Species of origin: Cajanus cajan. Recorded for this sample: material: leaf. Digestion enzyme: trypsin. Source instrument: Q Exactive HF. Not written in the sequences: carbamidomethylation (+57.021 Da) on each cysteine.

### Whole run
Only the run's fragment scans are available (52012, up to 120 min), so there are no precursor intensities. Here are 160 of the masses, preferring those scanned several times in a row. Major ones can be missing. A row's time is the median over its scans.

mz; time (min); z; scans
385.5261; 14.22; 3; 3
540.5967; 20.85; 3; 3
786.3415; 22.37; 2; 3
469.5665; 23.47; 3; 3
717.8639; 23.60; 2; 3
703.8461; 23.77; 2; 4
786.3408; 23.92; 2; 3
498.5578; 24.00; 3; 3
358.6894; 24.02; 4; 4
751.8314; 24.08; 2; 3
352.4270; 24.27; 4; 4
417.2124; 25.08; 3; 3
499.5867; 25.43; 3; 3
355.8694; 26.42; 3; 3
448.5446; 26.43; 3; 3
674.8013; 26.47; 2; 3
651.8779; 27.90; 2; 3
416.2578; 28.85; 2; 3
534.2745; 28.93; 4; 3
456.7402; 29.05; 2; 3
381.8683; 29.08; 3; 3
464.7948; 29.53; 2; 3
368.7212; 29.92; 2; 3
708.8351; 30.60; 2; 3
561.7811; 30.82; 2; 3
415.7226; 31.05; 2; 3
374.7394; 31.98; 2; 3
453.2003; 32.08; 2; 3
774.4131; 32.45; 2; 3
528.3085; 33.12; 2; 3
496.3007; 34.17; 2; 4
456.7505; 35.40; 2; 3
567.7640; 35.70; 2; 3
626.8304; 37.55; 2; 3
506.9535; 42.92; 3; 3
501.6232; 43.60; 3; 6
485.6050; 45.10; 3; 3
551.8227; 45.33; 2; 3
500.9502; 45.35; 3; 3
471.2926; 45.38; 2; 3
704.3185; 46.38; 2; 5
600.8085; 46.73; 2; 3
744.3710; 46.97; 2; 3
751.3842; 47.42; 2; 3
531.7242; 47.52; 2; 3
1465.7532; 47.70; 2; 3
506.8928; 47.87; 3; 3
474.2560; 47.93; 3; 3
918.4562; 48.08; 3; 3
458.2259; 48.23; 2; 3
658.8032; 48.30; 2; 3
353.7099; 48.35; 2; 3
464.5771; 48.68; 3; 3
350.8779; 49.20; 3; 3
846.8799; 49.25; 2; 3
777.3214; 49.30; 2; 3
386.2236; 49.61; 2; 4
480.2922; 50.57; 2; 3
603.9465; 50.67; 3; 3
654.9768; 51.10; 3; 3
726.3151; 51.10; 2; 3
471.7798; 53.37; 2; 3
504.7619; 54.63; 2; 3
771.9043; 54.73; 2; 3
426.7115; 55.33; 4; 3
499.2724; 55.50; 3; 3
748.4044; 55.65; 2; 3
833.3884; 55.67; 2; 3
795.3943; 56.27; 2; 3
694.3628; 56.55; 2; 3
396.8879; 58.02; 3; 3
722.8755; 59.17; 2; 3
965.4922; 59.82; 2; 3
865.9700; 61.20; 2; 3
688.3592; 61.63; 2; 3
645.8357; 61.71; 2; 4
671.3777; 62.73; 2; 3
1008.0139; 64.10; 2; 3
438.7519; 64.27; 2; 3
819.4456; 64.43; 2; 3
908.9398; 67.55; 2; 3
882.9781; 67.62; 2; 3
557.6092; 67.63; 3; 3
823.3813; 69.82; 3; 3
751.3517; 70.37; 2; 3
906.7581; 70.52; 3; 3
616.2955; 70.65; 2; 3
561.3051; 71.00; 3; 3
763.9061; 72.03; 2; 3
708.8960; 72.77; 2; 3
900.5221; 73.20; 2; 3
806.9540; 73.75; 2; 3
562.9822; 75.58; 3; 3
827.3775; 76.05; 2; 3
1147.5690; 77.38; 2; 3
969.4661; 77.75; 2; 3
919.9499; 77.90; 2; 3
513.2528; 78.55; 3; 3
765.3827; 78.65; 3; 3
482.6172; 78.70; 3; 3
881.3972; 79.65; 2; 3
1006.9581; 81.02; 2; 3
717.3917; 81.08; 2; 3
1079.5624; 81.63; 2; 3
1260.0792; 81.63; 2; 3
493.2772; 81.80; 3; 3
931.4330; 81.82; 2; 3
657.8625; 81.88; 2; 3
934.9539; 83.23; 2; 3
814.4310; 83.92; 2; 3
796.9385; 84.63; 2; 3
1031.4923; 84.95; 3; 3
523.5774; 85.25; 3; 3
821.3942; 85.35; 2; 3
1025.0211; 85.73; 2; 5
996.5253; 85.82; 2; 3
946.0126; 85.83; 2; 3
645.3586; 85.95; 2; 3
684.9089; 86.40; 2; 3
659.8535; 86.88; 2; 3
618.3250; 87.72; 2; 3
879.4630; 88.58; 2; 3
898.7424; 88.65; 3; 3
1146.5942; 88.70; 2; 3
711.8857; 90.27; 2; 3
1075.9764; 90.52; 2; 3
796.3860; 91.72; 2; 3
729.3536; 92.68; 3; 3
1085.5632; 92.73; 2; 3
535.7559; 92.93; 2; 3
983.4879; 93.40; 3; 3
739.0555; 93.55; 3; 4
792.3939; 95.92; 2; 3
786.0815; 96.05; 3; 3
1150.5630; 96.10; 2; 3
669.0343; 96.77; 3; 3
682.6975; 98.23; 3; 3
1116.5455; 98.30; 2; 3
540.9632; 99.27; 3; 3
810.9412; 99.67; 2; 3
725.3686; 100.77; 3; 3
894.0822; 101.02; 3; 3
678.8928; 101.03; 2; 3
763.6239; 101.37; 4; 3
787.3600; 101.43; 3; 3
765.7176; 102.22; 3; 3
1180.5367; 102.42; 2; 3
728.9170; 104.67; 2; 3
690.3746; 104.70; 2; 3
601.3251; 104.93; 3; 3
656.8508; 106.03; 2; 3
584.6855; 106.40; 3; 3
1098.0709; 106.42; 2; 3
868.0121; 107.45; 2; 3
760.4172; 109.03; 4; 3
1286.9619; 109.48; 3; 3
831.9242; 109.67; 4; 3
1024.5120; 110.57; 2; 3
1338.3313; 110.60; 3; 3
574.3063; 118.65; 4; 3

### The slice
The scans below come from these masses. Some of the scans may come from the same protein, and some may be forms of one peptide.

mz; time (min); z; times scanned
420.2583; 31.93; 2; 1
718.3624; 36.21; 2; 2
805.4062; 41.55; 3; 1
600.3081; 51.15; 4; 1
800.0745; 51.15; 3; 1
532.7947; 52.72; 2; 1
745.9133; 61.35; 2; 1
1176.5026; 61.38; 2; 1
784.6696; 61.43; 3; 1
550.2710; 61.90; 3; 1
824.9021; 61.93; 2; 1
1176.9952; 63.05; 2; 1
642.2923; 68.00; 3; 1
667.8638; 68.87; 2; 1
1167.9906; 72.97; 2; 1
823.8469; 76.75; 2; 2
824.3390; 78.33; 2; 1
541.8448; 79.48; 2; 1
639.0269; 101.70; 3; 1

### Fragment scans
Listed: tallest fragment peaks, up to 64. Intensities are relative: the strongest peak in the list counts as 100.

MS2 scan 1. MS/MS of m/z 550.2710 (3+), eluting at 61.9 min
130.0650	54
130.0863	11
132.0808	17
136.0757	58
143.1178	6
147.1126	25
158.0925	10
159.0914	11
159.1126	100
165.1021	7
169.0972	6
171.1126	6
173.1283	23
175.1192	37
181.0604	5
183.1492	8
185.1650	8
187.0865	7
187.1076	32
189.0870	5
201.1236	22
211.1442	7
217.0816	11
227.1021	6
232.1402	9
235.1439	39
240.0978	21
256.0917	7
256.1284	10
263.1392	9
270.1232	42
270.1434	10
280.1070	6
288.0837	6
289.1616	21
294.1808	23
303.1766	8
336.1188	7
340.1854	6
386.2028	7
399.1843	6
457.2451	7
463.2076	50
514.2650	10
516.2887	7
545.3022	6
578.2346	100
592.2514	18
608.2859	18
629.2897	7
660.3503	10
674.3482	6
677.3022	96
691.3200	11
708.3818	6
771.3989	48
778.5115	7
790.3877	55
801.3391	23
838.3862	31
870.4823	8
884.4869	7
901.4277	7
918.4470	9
Sequence: SVSLSEQQLVDCAGR (99%)
Source protein: Thiol protease aleurain-like (KK1_031518, A0A151RWE0)
Explained peaks:
* 158.09 = y1-NH3
* 159.11 = a2
* 169.10 = b2-H2O
* 173.13 = internal-SL-CO
* 175.12 = y1
* 187.11 = b2
* 189.09 = internal-SE-CO
* 201.12 = internal-SL
* 217.08 = internal-SE
* 232.14 = y2
* 256.13 = b3-H2O
* 303.18 = y3
* 463.21 = y4
* 578.23 = y5
* 677.30 = y6
* 790.39 = y7
* 918.45 = y8
Likely interfering peptide: VDLPELQER (2+, m/z 549.79): y4 545.30, y5 674.35, y6 771.40, y7 884.49

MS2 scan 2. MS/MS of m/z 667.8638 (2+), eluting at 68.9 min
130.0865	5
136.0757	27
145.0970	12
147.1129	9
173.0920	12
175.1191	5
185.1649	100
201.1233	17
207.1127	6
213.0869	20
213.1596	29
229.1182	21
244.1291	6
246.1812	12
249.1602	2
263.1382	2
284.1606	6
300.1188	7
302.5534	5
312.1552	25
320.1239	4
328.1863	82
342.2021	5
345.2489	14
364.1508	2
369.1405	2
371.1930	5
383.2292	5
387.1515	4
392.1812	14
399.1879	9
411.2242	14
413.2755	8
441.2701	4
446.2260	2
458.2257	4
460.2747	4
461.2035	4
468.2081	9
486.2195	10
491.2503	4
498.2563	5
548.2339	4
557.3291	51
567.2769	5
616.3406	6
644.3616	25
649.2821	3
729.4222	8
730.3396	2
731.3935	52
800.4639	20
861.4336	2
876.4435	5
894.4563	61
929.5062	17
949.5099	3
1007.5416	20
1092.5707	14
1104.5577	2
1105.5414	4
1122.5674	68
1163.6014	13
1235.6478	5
Sequence: VIDLYSSPDVVK (99%)
Source protein: 40S ribosomal protein S20-2 (KK1_009803, A0A151TU49)
Explained peaks:
* 130.09 = y1-NH3
* 136.08 = imm(Y)
* 147.11 = y1
* 185.16 = a2
* 201.12 = internal-ID-CO
* 213.09 = internal-PD
* 213.16 = b2
* 229.12 = internal-ID
* 246.18 = y2
* 300.12 = internal-SPD
* 312.16 = internal-PDV
* 328.19 = b3
* 342.20 = internal-IDL
* 345.25 = y3
* 387.15 = internal-SSPD
* 392.18 = internal-DLY
* 399.19 = internal-SPDV
* 411.22 = internal-PDVV
* 413.28 = a4
* 441.27 = b4
* 460.27 = y4
* 557.33 = y5
* 644.36 = y6
* 731.39 = y7
* 876.44 = y8-H2O
* 894.46 = y8
* 1007.54 = y9
* 1104.56 = y10-H2O
* 1105.54 = y10-NH3
* 1122.57 = y10
* 1235.65 = y11
Likely interfering peptide: TAAYEALNEVVR (2+, m/z 668.35): b2 173.09, y1 175.12, b3 244.13, y5 616.34, y6 729.42, y7 800.46, y8 929.51, y9 1092.57, y10 1163.60

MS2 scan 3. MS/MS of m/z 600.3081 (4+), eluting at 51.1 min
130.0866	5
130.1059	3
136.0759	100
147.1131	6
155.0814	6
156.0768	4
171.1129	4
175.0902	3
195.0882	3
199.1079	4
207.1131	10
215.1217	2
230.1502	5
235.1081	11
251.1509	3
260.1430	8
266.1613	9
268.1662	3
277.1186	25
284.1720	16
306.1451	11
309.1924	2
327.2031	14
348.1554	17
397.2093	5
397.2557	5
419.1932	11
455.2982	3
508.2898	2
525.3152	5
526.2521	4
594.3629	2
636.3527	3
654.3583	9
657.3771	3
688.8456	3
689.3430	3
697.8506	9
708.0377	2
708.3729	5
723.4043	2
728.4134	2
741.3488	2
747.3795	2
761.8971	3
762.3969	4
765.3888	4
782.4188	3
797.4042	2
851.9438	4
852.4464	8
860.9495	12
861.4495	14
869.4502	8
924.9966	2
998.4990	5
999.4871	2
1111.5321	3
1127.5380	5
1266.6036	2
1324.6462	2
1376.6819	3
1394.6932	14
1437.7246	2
Sequence: [+42.0106]-AYAAMKPTKPGLEESQEQIHK (99%)
Source protein: a variant or close relative of 40S ribosomal protein S20-2 (KK1_009803, A0A151TU49)
Explained peaks:
* 130.09 = y1-NH3
* 136.08 = imm(Y)
* 147.11 = y1
* 155.08 = internal-PG
* 171.11 = internal-GL
* 199.11 = internal-PT
* 207.11 = internal-YA-CO
* 230.15 = internal-TK
* 235.11 = internal-YA
* 251.15 = internal-IH
* 260.14 = internal-MK
* 266.16 = y2-H2O
* 268.17 = internal-PGL
* 277.12 = b2
* 284.17 = y2
* 306.15 = internal-YAA
* 309.19 = internal-KPT-H2O
* 327.20 = internal-KPT
* 348.16 = b3
* 397.21 = internal-PGLE
* 397.26 = y3
* 419.19 = b4
* 455.30 = internal-KPTK
* 508.29 = y4-NH3
* 525.32 = y4
* 526.25 = internal-PGLEE
* 594.36 = internal-PTKPGL
* 654.36 = y5
* 688.85 = y12-H2O(2+)
* 689.34 = y12-NH3(2+)
* 697.85 = y12(2+)
* 708.04 = y19(3+)
* 708.37 = y19(3+) isotope
* 761.90 = y13(2+)
* 762.40 = y20(3+)
* 765.39 = b14(2+)
* 782.42 = y6
* 851.94 = y15-H2O(2+)
* 860.95 = y15(2+)
* 861.45 = y15(2+) isotope
* 869.45 = y7
* 925.00 = y16(2+)
* 998.50 = y8
* 1127.54 = y9
* 1376.68 = y12-H2O
* 1394.69 = y12

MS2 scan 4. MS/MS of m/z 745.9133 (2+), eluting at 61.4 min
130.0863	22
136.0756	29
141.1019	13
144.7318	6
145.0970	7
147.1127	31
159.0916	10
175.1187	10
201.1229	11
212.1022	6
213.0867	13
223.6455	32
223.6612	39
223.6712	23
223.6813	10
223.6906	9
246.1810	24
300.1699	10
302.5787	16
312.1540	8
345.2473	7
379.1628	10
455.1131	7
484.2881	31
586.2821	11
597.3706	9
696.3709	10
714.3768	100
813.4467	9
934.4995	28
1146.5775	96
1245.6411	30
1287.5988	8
Against scan 2, the neutral mass is about 156.10 Da heavier. The peaks in common include that scan's y1, y2 and y3. Shifted by that mass: scan 2's b3 to 484.29 (b4 here), b4 to 597.37 (b5 here).
Sequence: RVIDLYSSPDVVK (90%)
Source protein: 40S ribosomal protein S20-2 (KK1_009803, A0A151TU49)
Explained peaks:
* 130.09 = y1-NH3
* 136.08 = imm(Y)
* 147.11 = y1
* 213.09 = internal-PD
* 246.18 = y2
* 312.15 = internal-PDV
* 345.25 = y3
* 484.29 = b4
* 597.37 = b5
* 934.50 = b8
* 1146.58 = b10
* 1245.64 = b11

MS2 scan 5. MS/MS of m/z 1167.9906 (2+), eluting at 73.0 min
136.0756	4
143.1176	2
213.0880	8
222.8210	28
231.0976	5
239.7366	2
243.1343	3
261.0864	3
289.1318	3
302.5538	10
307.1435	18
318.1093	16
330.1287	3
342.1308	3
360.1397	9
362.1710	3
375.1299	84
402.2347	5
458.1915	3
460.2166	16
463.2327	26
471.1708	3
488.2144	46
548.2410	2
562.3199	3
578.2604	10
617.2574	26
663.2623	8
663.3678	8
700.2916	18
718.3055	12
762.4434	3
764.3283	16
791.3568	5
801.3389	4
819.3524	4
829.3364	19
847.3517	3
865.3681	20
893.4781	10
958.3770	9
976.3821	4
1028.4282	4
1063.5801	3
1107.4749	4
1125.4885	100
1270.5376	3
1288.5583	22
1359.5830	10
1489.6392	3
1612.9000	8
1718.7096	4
Sequence: YN[-17.0265]GGLETEEAYPYTGEDGVCK (70%)
Source protein: Thiol protease aleurain-like (KK1_031518, A0A151RWE0), if the peptide is right
Explained peaks:
* 136.08 = imm(Y)
* 213.09 = internal-ET-H2O
* 231.10 = internal-ET
* 243.13 = internal-LE
* 261.09 = b2
* 289.13 = y2-H2O
* 307.14 = y2
* 318.11 = b3
* 330.13 = internal-EEA
* 342.13 = internal-ETE-H2O
* 360.14 = internal-ETE
* 362.17 = internal-PYT
* 375.13 = b4
* 460.22 = a5
* 463.23 = y4
* 488.21 = b5
* 578.26 = y5
* 617.26 = b6
* 663.26 = internal-PYTGED
* 700.29 = b7-H2O
* 718.31 = b7
* 764.33 = y7
* 819.35 = a8
* 829.34 = b8-H2O
* 847.35 = b8
* 865.37 = y8
* 958.38 = b9-H2O
* 976.38 = b9
* 1028.43 = y9
* 1107.47 = y10-H2O
* 1125.49 = y10
* 1270.54 = y11-H2O
* 1288.56 = y11
* 1359.58 = y12
* 1718.71 = y15

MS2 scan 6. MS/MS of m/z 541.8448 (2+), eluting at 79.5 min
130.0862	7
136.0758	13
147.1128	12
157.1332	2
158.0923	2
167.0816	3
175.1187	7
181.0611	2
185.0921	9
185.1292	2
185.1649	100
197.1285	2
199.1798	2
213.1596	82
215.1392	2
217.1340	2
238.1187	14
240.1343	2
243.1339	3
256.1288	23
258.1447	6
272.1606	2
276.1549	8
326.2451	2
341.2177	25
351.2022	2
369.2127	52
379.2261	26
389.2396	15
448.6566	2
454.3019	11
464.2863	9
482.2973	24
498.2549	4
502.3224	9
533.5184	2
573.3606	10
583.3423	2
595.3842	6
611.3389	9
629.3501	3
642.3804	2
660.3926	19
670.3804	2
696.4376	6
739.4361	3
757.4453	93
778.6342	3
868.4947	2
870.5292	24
Sequence: IVIPSALIEK (99%)
Source protein: Vacuolar-sorting receptor 7 (KK1_015651, A0A151SZG3)
Explained peaks:
* 130.09 = y1-NH3
* 147.11 = y1
* 157.13 = internal-AL-CO
* 167.08 = internal-PS-H2O
* 185.09 = internal-PS
* 185.13 = internal-AL
* 185.16 = a2
* 213.16 = b2
* 215.14 = internal-IE-CO
* 238.12 = internal-PSA-H2O
* 243.13 = internal-IE
* 256.13 = internal-PSA
* 258.14 = y2-H2O
* 272.16 = internal-SAL
* 276.15 = y2
* 326.25 = b3
* 369.21 = internal-IPSA
* 379.23 = y7(2+)
* 389.24 = y3
* 482.30 = internal-PSALI
* 502.32 = y4
* 573.36 = y5
* 611.34 = internal-PSALIE
* 642.38 = y6-H2O
* 660.39 = y6
* 739.44 = y7-H2O
* 757.45 = y7
* 870.53 = y8

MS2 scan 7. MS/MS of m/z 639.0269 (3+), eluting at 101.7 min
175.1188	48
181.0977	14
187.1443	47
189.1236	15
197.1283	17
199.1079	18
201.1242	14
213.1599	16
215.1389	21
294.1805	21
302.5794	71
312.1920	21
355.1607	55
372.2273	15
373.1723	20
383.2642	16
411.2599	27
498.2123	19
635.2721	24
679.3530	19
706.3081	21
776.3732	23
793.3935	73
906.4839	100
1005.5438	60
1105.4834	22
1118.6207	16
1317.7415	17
Sequence: GDVTILPTLVINNVQYR (90%)
Source protein: Vacuolar-sorting receptor 7 (KK1_015651, A0A151SZG3)
Explained peaks:
* 175.12 = y1
* 181.10 = internal-PT-H2O
* 187.14 = internal-TI-CO
* 197.13 = internal-TI-H2O
* 199.11 = internal-PT
* 201.12 = internal-VT
* 213.16 = internal-LV
* 215.14 = internal-TI
* 294.18 = internal-LPT-H2O
* 312.19 = internal-LPT
* 355.16 = b4-H2O
* 373.17 = b4
* 411.26 = internal-PTLV
* 679.35 = y5
* 776.37 = y6-NH3
* 793.39 = y6
* 906.48 = y7
* 1005.54 = y8
* 1118.62 = y9

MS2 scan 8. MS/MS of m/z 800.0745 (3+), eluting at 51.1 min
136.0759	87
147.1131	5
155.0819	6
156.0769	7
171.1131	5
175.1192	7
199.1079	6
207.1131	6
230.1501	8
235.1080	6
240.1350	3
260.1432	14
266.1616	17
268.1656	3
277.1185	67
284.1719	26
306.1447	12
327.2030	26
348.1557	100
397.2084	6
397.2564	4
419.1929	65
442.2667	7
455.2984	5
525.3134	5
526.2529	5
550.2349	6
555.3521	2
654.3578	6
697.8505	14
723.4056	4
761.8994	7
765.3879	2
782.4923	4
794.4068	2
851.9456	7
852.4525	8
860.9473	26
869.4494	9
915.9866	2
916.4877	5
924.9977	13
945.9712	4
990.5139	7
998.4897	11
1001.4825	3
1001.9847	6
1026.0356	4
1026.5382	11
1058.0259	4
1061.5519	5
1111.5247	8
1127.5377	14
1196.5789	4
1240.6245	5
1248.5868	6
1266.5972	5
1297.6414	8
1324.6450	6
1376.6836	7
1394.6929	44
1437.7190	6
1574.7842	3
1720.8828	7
Same neutral mass as scan 3, in a different charge state and at about the same time. Recurring here: that scan's y7, y8, y9, y12, y12(2+), y13(2+), y15(2+) and y16(2+).
Sequence: [+42.0106]-AYAAMKPTKPGLEESQEQIHK (99%)
Source protein: a variant or close relative of 40S ribosomal protein S20-2 (KK1_009803, A0A151TU49)
Explained peaks:
* 136.08 = imm(Y)
* 147.11 = y1
* 155.08 = internal-PG
* 171.11 = internal-GL
* 199.11 = internal-PT
* 207.11 = internal-YA-CO
* 230.15 = internal-TK
* 235.11 = internal-YA
* 260.14 = internal-MK
* 266.16 = y2-H2O
* 268.17 = internal-PGL
* 277.12 = b2
* 284.17 = y2
* 306.14 = internal-YAA
* 327.20 = internal-KPT
* 348.16 = b3
* 397.21 = internal-PGLE
* 397.26 = y3
* 419.19 = b4
* 455.30 = internal-KPTK
* 525.31 = y4
* 526.25 = internal-PGLEE
* 550.23 = b5
* 654.36 = y5
* 697.85 = y12(2+)
* 761.90 = y13(2+)
* 765.39 = b14(2+)
* 794.41 = parent-NH3(3+)
* 851.95 = y15-H2O(2+)
* 852.45 = y15-H2O(2+) isotope
* 860.95 = y15(2+)
* 869.45 = y7
* 915.99 = y16-H2O(2+)
* 916.49 = y16-NH3(2+)
* 925.00 = y16(2+)
* 990.51 = y17(2+)
* 998.49 = y8
* 1001.48 = b18(2+)
* 1026.04 = y18(2+)
* 1058.03 = b19(2+)
* 1061.55 = y19(2+)
* 1127.54 = y9
* 1240.62 = y10
* 1297.64 = y11
* 1376.68 = y12-H2O
* 1394.69 = y12
* 1720.88 = y15

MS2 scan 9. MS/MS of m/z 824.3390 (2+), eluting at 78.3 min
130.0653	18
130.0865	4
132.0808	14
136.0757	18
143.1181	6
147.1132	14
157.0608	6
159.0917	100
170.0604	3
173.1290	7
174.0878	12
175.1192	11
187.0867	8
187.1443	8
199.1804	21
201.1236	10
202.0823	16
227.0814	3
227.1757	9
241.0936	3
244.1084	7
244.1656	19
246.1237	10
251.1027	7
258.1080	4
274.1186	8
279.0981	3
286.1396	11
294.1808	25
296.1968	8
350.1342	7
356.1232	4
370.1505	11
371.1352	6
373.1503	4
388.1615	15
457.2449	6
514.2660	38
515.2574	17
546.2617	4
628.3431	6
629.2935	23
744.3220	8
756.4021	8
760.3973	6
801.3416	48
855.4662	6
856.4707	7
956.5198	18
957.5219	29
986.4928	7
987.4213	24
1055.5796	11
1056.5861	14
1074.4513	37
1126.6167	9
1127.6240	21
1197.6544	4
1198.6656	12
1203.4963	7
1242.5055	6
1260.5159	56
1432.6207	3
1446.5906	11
Sequence: NSWGESWGDN[+0.9840]GYFK (98%)
Source protein: Thiol protease aleurain-like (KK1_031518, A0A151RWE0)
Explained peaks:
* 130.09 = y1-NH3
* 136.08 = imm(Y)
* 147.11 = y1
* 159.09 = imm(W)
* 174.09 = a2
* 202.08 = b2
* 244.11 = internal-WG
* 246.12 = internal-SW-CO
* 274.12 = internal-SW
* 294.18 = y2
* 370.15 = b3-H2O
* 371.14 = b3-NH3
* 373.15 = internal-WGE
* 388.16 = b3
* 457.24 = y3
* 514.27 = y4
* 629.29 = y5
* 744.32 = y6
* 801.34 = y7
* 987.42 = y8
* 1074.45 = y9
* 1203.50 = y10
* 1242.51 = y11-H2O
* 1260.52 = y11
* 1446.59 = y12

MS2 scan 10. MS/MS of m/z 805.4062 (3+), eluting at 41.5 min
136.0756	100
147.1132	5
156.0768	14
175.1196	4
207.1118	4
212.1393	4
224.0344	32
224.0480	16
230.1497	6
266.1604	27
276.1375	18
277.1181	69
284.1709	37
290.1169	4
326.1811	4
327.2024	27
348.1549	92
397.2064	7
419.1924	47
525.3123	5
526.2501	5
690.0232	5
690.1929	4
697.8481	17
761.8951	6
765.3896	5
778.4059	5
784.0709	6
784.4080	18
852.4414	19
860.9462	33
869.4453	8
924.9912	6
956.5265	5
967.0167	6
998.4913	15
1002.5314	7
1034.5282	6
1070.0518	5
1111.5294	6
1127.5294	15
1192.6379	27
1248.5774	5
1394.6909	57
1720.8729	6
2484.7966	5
Relative to scan 3, the neutral mass is about 15.99 Da heavier. The peaks in common include that scan's y7, y8, y9, y12, y12(2+), y13(2+), y15(2+) and y16(2+).
Sequence: [+42.0106]-AYAAM[+15.9949]KPTKPGLEESQEQIHK (99%)
Source protein: a variant or close relative of 40S ribosomal protein S20-2 (KK1_009803, A0A151TU49)
Explained peaks:
* 136.08 = imm(Y)
* 147.11 = y1
* 212.14 = internal-TK-H2O
* 230.15 = internal-TK
* 266.16 = y2-H2O
* 276.14 = internal-M[+15.9949]K
* 277.12 = b2
* 284.17 = y2
* 290.12 = internal-AAM[+15.9949]
* 327.20 = internal-KPT
* 348.15 = b3
* 397.21 = internal-PGLE
* 419.19 = b4
* 525.31 = y4
* 526.25 = internal-PGLEE
* 697.85 = y12(2+)
* 761.90 = y13(2+)
* 765.39 = y6-NH3
* 784.07 = parent-CH4SO(3+)
* 860.95 = y15(2+)
* 869.45 = y7
* 924.99 = y16(2+)
* 998.49 = y8
* 1127.53 = y9
* 1394.69 = y12
* 1720.87 = y15

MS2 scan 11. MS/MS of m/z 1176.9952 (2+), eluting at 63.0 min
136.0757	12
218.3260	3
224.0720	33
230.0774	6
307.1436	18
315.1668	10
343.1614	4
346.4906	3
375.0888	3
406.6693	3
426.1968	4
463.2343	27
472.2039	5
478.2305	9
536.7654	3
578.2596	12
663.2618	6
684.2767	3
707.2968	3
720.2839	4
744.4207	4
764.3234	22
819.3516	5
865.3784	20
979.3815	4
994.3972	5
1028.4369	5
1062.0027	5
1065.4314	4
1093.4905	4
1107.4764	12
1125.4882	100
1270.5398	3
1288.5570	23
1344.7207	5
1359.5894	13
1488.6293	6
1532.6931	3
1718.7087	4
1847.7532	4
Sequence: YN[+0.9840]GGLETEEAYPYTGEDGVCK (95%)
Source protein: Thiol protease aleurain-like (KK1_031518, A0A151RWE0)
Explained peaks:
* 136.08 = imm(Y)
* 230.08 = internal-N[+0.9840]GG
* 307.14 = y2
* 343.16 = internal-N[+0.9840]GGL
* 463.23 = y4
* 578.26 = y5
* 663.26 = internal-PYTGED
* 707.30 = y6
* 764.32 = y7
* 865.38 = y8
* 994.40 = b9
* 1028.44 = y9
* 1065.43 = b10
* 1107.48 = y10-H2O
* 1125.49 = y10
* 1270.54 = y11-H2O
* 1288.56 = y11
* 1359.59 = y12
* 1488.63 = b13
* 1718.71 = y15
* 1847.75 = y16

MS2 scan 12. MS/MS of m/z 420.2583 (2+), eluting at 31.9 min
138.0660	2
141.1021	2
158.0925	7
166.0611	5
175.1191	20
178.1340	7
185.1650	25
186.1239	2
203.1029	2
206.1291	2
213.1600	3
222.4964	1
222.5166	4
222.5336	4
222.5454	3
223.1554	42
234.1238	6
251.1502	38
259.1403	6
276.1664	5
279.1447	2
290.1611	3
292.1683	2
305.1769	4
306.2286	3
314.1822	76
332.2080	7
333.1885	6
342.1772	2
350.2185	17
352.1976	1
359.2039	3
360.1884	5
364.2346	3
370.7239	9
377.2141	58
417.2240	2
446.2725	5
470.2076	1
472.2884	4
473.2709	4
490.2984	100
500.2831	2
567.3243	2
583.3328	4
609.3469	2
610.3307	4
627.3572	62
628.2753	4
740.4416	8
Sequence: VLHITTR (99%)
Source protein: 40S ribosomal protein S20-2 (KK1_009803, A0A151TU49)
Explained peaks:
* 158.09 = y1-NH3
* 175.12 = y1
* 185.17 = a2
* 203.10 = internal-TT
* 213.16 = b2
* 223.16 = internal-LH-CO
* 251.15 = internal-LH
* 259.14 = y2-NH3
* 276.17 = y2
* 305.18 = y5-H2O(2+)
* 314.18 = y5(2+)
* 332.21 = b3-H2O
* 350.22 = b3
* 352.20 = internal-HIT
* 359.20 = y3-H2O
* 360.19 = y3-NH3
* 364.23 = internal-LHI
* 370.72 = y6(2+)
* 377.21 = y3
* 472.29 = y4-H2O
* 473.27 = y4-NH3
* 490.30 = y4
* 609.35 = y5-H2O
* 610.33 = y5-NH3
* 627.36 = y5
* 740.44 = y6

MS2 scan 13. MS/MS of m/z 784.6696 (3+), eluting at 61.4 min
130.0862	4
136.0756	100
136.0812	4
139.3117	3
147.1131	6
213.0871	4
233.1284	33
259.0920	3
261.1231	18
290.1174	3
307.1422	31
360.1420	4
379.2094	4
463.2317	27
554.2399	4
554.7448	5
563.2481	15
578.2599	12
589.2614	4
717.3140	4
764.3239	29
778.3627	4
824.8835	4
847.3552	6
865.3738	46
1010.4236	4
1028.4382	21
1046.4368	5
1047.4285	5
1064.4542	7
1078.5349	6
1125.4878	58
Compared with scan 11, this peptide measures about 0.99 Da lighter. The peaks in common include that scan's y2, y4, y5, y7, y8, y9 and y10. Moved by the same mass: that scan's b10 to 1064.45.
Sequence: YNGGLETEEAYPYTGEDGVCK (90%)
Source protein: Thiol protease aleurain-like (KK1_031518, A0A151RWE0)
Explained peaks:
* 130.09 = y1-NH3
* 136.08 = imm(Y)
* 147.11 = y1
* 233.13 = internal-YP-CO
* 259.09 = internal-EE
* 261.12 = internal-YP
* 290.12 = y2-NH3
* 307.14 = y2
* 360.14 = internal-ETE
* 463.23 = y4
* 554.24 = y10-H2O(2+)
* 554.74 = y10-H2O(2+) isotope
* 563.25 = y10(2+)
* 578.26 = y5
* 717.31 = b7-H2O
* 764.32 = y7
* 847.36 = b8-NH3
* 865.37 = y8
* 1010.42 = y9-H2O
* 1028.44 = y9
* 1046.44 = b10-H2O
* 1047.43 = b10-NH3
* 1064.45 = b10
* 1125.49 = y10

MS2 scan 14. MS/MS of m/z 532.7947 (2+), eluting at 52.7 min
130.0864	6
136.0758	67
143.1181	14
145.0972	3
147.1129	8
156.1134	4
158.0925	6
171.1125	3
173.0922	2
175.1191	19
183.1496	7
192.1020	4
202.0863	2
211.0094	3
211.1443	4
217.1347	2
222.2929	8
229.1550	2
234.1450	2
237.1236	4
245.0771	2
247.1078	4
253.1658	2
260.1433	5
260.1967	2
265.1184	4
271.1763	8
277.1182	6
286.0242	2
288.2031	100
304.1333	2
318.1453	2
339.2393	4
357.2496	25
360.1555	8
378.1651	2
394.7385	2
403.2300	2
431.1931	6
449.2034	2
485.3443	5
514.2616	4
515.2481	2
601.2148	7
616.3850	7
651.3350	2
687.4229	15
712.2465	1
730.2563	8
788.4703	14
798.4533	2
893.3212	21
Sequence: [+42.0106]-AYTAMKPIK (99%)
Source protein: 40S ribosomal protein S20-2 (KK1_009803, A0A151TU49)
Explained peaks:
* 130.09 = y1-NH3
* 136.08 = imm(Y)
* 147.11 = y1
* 260.20 = y2
* 277.12 = b2
* 304.13 = internal-TAM
* 339.24 = y3-H2O
* 357.25 = y3
* 360.16 = b3-H2O
* 378.17 = b3
* 394.74 = y7(2+)
* 431.19 = b4-H2O
* 449.20 = b4
* 485.34 = y4
* 616.39 = y5
* 687.42 = y6
* 788.47 = y7

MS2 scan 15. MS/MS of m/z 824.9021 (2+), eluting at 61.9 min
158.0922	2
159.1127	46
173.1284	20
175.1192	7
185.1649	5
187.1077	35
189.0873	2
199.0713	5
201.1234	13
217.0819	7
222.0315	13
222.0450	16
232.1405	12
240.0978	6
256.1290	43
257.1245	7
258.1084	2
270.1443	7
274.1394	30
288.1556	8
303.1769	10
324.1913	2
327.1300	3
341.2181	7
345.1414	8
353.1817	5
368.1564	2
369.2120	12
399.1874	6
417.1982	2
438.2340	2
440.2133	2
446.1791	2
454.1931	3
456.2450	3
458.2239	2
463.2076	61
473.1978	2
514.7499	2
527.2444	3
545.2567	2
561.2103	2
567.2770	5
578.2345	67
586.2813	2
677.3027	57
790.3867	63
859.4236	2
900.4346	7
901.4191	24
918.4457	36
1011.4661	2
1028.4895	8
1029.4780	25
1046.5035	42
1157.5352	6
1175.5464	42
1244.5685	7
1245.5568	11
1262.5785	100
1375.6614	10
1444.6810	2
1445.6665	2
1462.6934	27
Same neutral mass as scan 1, in a different charge state and at about the same time. Shared peaks include that scan's y1, y2, y3, y4, y5, y6, y7 and y8.
Sequence: SVSLSEQQLVDCAGR (99%)
Source protein: Thiol protease aleurain-like (KK1_031518, A0A151RWE0)
Explained peaks:
* 158.09 = y1-NH3
* 159.11 = a2
* 173.13 = internal-SL-CO
* 175.12 = y1
* 187.11 = b2
* 189.09 = internal-SE-CO
* 199.07 = internal-SE-H2O
* 201.12 = internal-SL
* 217.08 = internal-SE
* 232.14 = y2
* 240.10 = internal-EQ-H2O
* 256.13 = b3-H2O
* 257.12 = internal-QQ
* 258.11 = internal-EQ
* 270.14 = internal-SLS-H2O
* 274.14 = b3
* 288.16 = internal-SLS
* 303.18 = y3
* 327.13 = internal-SEQ-H2O
* 341.22 = internal-QLV
* 345.14 = internal-SEQ
* 369.21 = b4-H2O
* 417.20 = internal-SLSE
* 446.18 = y4-NH3
* 456.25 = b5-H2O
* 458.22 = internal-LSEQ
* 463.21 = y4
* 473.20 = internal-SEQQ
* 514.75 = y9-H2O(2+)
* 561.21 = y5-NH3
* 578.23 = y5
* 677.30 = y6
* 790.39 = y7
* 900.43 = y8-H2O
* 901.42 = y8-NH3
* 918.45 = y8
* 1028.49 = y9-H2O
* 1029.48 = y9-NH3
* 1046.50 = y9
* 1157.54 = y10-H2O
* 1175.55 = y10
* 1244.57 = y11-H2O
* 1245.56 = y11-NH3
* 1262.58 = y11
* 1375.66 = y12
* 1444.68 = y13-H2O
* 1445.67 = y13-NH3
* 1462.69 = y13

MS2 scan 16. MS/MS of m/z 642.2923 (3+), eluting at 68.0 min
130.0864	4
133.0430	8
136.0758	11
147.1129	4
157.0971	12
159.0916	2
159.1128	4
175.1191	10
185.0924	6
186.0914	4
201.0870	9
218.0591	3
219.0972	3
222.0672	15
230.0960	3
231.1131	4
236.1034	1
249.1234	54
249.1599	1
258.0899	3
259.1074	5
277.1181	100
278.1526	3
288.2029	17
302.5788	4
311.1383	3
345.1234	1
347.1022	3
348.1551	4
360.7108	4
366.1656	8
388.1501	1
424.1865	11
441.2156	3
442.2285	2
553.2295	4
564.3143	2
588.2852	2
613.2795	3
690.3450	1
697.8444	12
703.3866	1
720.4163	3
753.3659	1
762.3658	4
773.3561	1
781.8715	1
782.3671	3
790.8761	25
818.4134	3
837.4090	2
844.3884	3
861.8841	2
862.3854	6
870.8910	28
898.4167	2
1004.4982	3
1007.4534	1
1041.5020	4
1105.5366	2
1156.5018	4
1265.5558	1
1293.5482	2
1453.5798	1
Sequence: SPCGEGTNTWDRFELR (99%)
Source protein: 40S ribosomal protein S20-2 (KK1_009803, A0A151TU49)
Explained peaks:
* 133.04 = imm(C(cam))
* 157.10 = a2
* 159.09 = imm(W)
* 175.12 = y1
* 185.09 = b2
* 288.20 = y2
* 345.12 = b3
* 347.10 = internal-CGE
* 360.71 = y5(2+)
* 564.31 = y4
* 613.28 = y15(3+)
* 697.84 = y11(2+)
* 703.39 = y5-NH3
* 720.42 = y5
* 753.37 = y12-H2O(2+)
* 762.37 = y12(2+)
* 781.87 = y13-H2O(2+)
* 782.37 = y13-NH3(2+)
* 790.88 = y13(2+)
* 818.41 = y6-NH3
* 861.88 = y14-H2O(2+)
* 862.39 = y14-NH3(2+)
* 870.89 = y14(2+)
* 1004.50 = y7-NH3
* 1105.54 = y8-NH3

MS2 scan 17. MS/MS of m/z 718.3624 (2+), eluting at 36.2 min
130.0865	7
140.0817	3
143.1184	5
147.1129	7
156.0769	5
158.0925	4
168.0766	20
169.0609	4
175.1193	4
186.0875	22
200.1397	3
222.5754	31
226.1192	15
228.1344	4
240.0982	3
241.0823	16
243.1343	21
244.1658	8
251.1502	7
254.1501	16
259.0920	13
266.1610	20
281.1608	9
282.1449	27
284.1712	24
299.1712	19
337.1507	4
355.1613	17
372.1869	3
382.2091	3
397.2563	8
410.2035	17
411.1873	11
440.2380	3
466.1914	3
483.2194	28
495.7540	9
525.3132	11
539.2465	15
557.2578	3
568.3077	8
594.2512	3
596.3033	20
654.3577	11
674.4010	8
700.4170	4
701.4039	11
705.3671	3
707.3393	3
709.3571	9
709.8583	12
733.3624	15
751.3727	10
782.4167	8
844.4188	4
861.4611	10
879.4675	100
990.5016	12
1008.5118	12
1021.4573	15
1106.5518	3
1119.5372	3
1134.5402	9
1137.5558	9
Sequence: no reliable match

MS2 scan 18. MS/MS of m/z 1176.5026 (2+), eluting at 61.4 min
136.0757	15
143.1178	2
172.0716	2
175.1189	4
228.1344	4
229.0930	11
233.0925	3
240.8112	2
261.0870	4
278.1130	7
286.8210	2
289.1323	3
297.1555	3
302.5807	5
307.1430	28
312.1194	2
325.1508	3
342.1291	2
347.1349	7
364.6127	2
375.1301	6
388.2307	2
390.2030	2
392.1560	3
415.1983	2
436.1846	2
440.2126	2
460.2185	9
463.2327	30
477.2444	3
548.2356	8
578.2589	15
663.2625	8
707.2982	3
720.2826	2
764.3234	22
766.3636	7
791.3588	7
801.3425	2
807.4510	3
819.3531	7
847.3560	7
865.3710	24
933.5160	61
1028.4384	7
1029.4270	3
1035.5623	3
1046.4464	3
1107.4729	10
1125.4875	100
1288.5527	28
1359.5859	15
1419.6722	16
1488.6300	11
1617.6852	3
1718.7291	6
The same neutral mass as scan 13, in a different charge state and at about the same time. The peaks in common include scan 13's y2, y4, y5, y7, y8, y9 and y10.
Sequence: YNGGLETEEAYPYTGEDGVCK (99%)
Source protein: Thiol protease aleurain-like (KK1_031518, A0A151RWE0)
Explained peaks:
* 136.08 = imm(Y)
* 172.07 = internal-NG
* 228.13 = internal-GGL
* 229.09 = internal-NGG
* 261.09 = b2-NH3
* 278.11 = b2
* 289.13 = y2-H2O
* 307.14 = y2
* 375.13 = b4-NH3
* 392.16 = b4
* 463.23 = y4
* 548.24 = internal-PYTGE
* 578.26 = y5
* 663.26 = internal-PYTGED
* 707.30 = y6
* 764.32 = y7
* 865.37 = y8
* 1028.44 = y9
* 1029.43 = y19-NH3(2+)
* 1046.45 = b10-H2O
* 1107.47 = y10-H2O
* 1125.49 = y10
* 1288.55 = y11
* 1359.59 = y12
* 1488.63 = y13
* 1617.69 = y14
* 1718.73 = y15

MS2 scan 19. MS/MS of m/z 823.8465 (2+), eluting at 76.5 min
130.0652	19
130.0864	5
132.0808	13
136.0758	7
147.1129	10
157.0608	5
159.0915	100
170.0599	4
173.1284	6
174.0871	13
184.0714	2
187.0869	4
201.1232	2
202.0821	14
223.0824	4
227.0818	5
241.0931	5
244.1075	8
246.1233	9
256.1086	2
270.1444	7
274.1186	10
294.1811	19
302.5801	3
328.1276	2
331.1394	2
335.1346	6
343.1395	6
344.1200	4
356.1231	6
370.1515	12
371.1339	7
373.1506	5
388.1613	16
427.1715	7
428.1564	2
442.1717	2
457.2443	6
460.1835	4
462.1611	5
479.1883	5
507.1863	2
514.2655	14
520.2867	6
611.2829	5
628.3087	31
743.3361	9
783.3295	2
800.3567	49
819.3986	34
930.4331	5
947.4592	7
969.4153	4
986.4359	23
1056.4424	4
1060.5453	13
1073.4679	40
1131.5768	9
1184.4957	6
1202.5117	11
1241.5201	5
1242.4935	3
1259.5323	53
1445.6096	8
Against scan 9, this peptide measures about 0.99 Da lighter. Shared peaks include that scan's b2, b3, y1, y2, y3 and y4. Moved by the same mass: scan 9's y5 to 628.31, y6 to 743.34, y7 to 800.36, y8 to 986.44, y9 to 1073.47.
Sequence: NSWGESWGDNGYFK (99%)
Source protein: Thiol protease aleurain-like (KK1_031518, A0A151RWE0)
Explained peaks:
* 130.09 = y1-NH3
* 136.08 = imm(Y)
* 147.11 = y1
* 159.09 = imm(W)
* 174.09 = a2
* 184.07 = b2-H2O
* 202.08 = b2
* 244.11 = internal-WG
* 246.12 = internal-SW-CO
* 256.11 = internal-SW-H2O
* 274.12 = internal-SW
* 294.18 = y2
* 331.14 = internal-SWG
* 335.13 = internal-NGY
* 344.12 = internal-GDNG
* 370.15 = b3-H2O
* 371.13 = b3-NH3
* 373.15 = internal-WGE
* 388.16 = b3
* 427.17 = b4-H2O
* 428.16 = b4-NH3
* 457.24 = y3
* 460.18 = internal-SWGE
* 514.27 = y4
* 611.28 = y5-NH3
* 628.31 = y5
* 743.34 = y6
* 783.33 = y7-NH3
* 800.36 = y7
* 969.42 = y8-NH3
* 986.44 = y8
* 1056.44 = y9-NH3
* 1073.47 = y9
* 1184.50 = y10-H2O
* 1202.51 = y10
* 1241.52 = y11-H2O
* 1259.53 = y11
* 1445.61 = y12

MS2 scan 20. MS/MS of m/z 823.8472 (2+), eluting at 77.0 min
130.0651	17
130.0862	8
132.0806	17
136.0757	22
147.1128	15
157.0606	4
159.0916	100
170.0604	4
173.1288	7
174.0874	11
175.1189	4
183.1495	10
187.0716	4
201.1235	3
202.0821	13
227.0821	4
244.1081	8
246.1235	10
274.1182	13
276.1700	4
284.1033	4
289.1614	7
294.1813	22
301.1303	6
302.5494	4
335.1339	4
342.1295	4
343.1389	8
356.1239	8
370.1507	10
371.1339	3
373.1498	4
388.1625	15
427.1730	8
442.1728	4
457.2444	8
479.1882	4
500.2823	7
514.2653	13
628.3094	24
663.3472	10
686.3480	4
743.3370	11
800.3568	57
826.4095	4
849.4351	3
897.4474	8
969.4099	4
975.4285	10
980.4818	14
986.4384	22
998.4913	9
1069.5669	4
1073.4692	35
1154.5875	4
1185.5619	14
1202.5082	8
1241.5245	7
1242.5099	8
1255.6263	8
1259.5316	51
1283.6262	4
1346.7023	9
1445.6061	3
Same precursor as scan 19. Recurring here: that scan's y5, y6, y7, y8, y9, y10, y11 and y12.
Sequence: NSWGESWGDNGYFK (99%)
Source protein: Thiol protease aleurain-like (KK1_031518, A0A151RWE0)
Explained peaks:
* 130.09 = y1-NH3
* 136.08 = imm(Y)
* 147.11 = y1
* 159.09 = imm(W)
* 174.09 = a2
* 187.07 = internal-GE
* 202.08 = b2
* 244.11 = internal-WG
* 246.12 = internal-SW-CO
* 274.12 = internal-SW
* 276.17 = y2-H2O
* 294.18 = y2
* 335.13 = internal-NGY
* 370.15 = b3-H2O
* 371.13 = b3-NH3
* 373.15 = internal-WGE
* 388.16 = b3
* 427.17 = b4-H2O
* 457.24 = y3
* 514.27 = y4
* 628.31 = y5
* 743.34 = y6
* 800.36 = y7
* 969.41 = y8-NH3
* 986.44 = y8
* 1073.47 = y9
* 1202.51 = y10
* 1241.52 = y11-H2O
* 1242.51 = y11-NH3
* 1259.53 = y11
* 1445.61 = y12

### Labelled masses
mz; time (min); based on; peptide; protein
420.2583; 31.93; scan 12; VLHITTR; 40S ribosomal protein S20-2 (A0A151TU49)
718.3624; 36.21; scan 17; unknown; -
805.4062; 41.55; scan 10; [+42.0106]-AYAAM[+15.9949]KPTKPGLEESQEQIHK; a variant or close relative of 40S ribosomal protein S20-2 (A0A151TU49)
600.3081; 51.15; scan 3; [+42.0106]-AYAAMKPTKPGLEESQEQIHK; a variant or close relative of 40S ribosomal protein S20-2 (A0A151TU49)
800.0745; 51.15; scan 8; [+42.0106]-AYAAMKPTKPGLEESQEQIHK; a variant or close relative of 40S ribosomal protein S20-2 (A0A151TU49)
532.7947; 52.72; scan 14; [+42.0106]-AYTAMKPIK; 40S ribosomal protein S20-2 (A0A151TU49)
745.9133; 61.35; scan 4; RVIDLYSSPDVVK; 40S ribosomal protein S20-2 (A0A151TU49)
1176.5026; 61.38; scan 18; YNGGLETEEAYPYTGEDGVCK; Thiol protease aleurain-like (A0A151RWE0)
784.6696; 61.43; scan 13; YNGGLETEEAYPYTGEDGVCK; Thiol protease aleurain-like (A0A151RWE0)
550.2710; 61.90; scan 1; SVSLSEQQLVDCAGR; Thiol protease aleurain-like (A0A151RWE0)
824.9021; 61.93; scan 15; SVSLSEQQLVDCAGR; Thiol protease aleurain-like (A0A151RWE0)
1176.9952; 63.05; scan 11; YN[+0.9840]GGLETEEAYPYTGEDGVCK; Thiol protease aleurain-like (A0A151RWE0)
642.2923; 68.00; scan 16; SPCGEGTNTWDRFELR; 40S ribosomal protein S20-2 (A0A151TU49)
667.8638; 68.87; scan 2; VIDLYSSPDVVK; 40S ribosomal protein S20-2 (A0A151TU49)
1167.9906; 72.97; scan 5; YN[-17.0265]GGLETEEAYPYTGEDGVCK (uncertain); Thiol protease aleurain-like (A0A151RWE0), if the peptide is right
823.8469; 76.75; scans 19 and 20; NSWGESWGDNGYFK; Thiol protease aleurain-like (A0A151RWE0)
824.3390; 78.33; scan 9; NSWGESWGDN[+0.9840]GYFK; Thiol protease aleurain-like (A0A151RWE0)
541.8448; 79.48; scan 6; IVIPSALIEK; Vacuolar-sorting receptor 7 (A0A151SZG3)
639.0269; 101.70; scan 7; GDVTILPTLVINNVQYR; Vacuolar-sorting receptor 7 (A0A151SZG3)

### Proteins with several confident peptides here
- Scans 1, 9, 11, 13, 15, 18, 19 and 20: 3 peptides of Thiol protease aleurain-like (KK1_031518, A0A151RWE0). These scans cover residues 154-168, 188-208 and 294-307 of its 327 residues. Scan 5 may belong here too.
- Scans 2, 3, 4, 8, 10, 12, 14 and 16: 6 peptides of 40S ribosomal protein S20-2 (KK1_009803, A0A151TU49) or of its close relatives.
- Scans 6 and 7: 2 peptides of Vacuolar-sorting receptor 7 (KK1_015651, A0A151SZG3). These scans cover residues 141-150 and 361-377 of its 649 residues.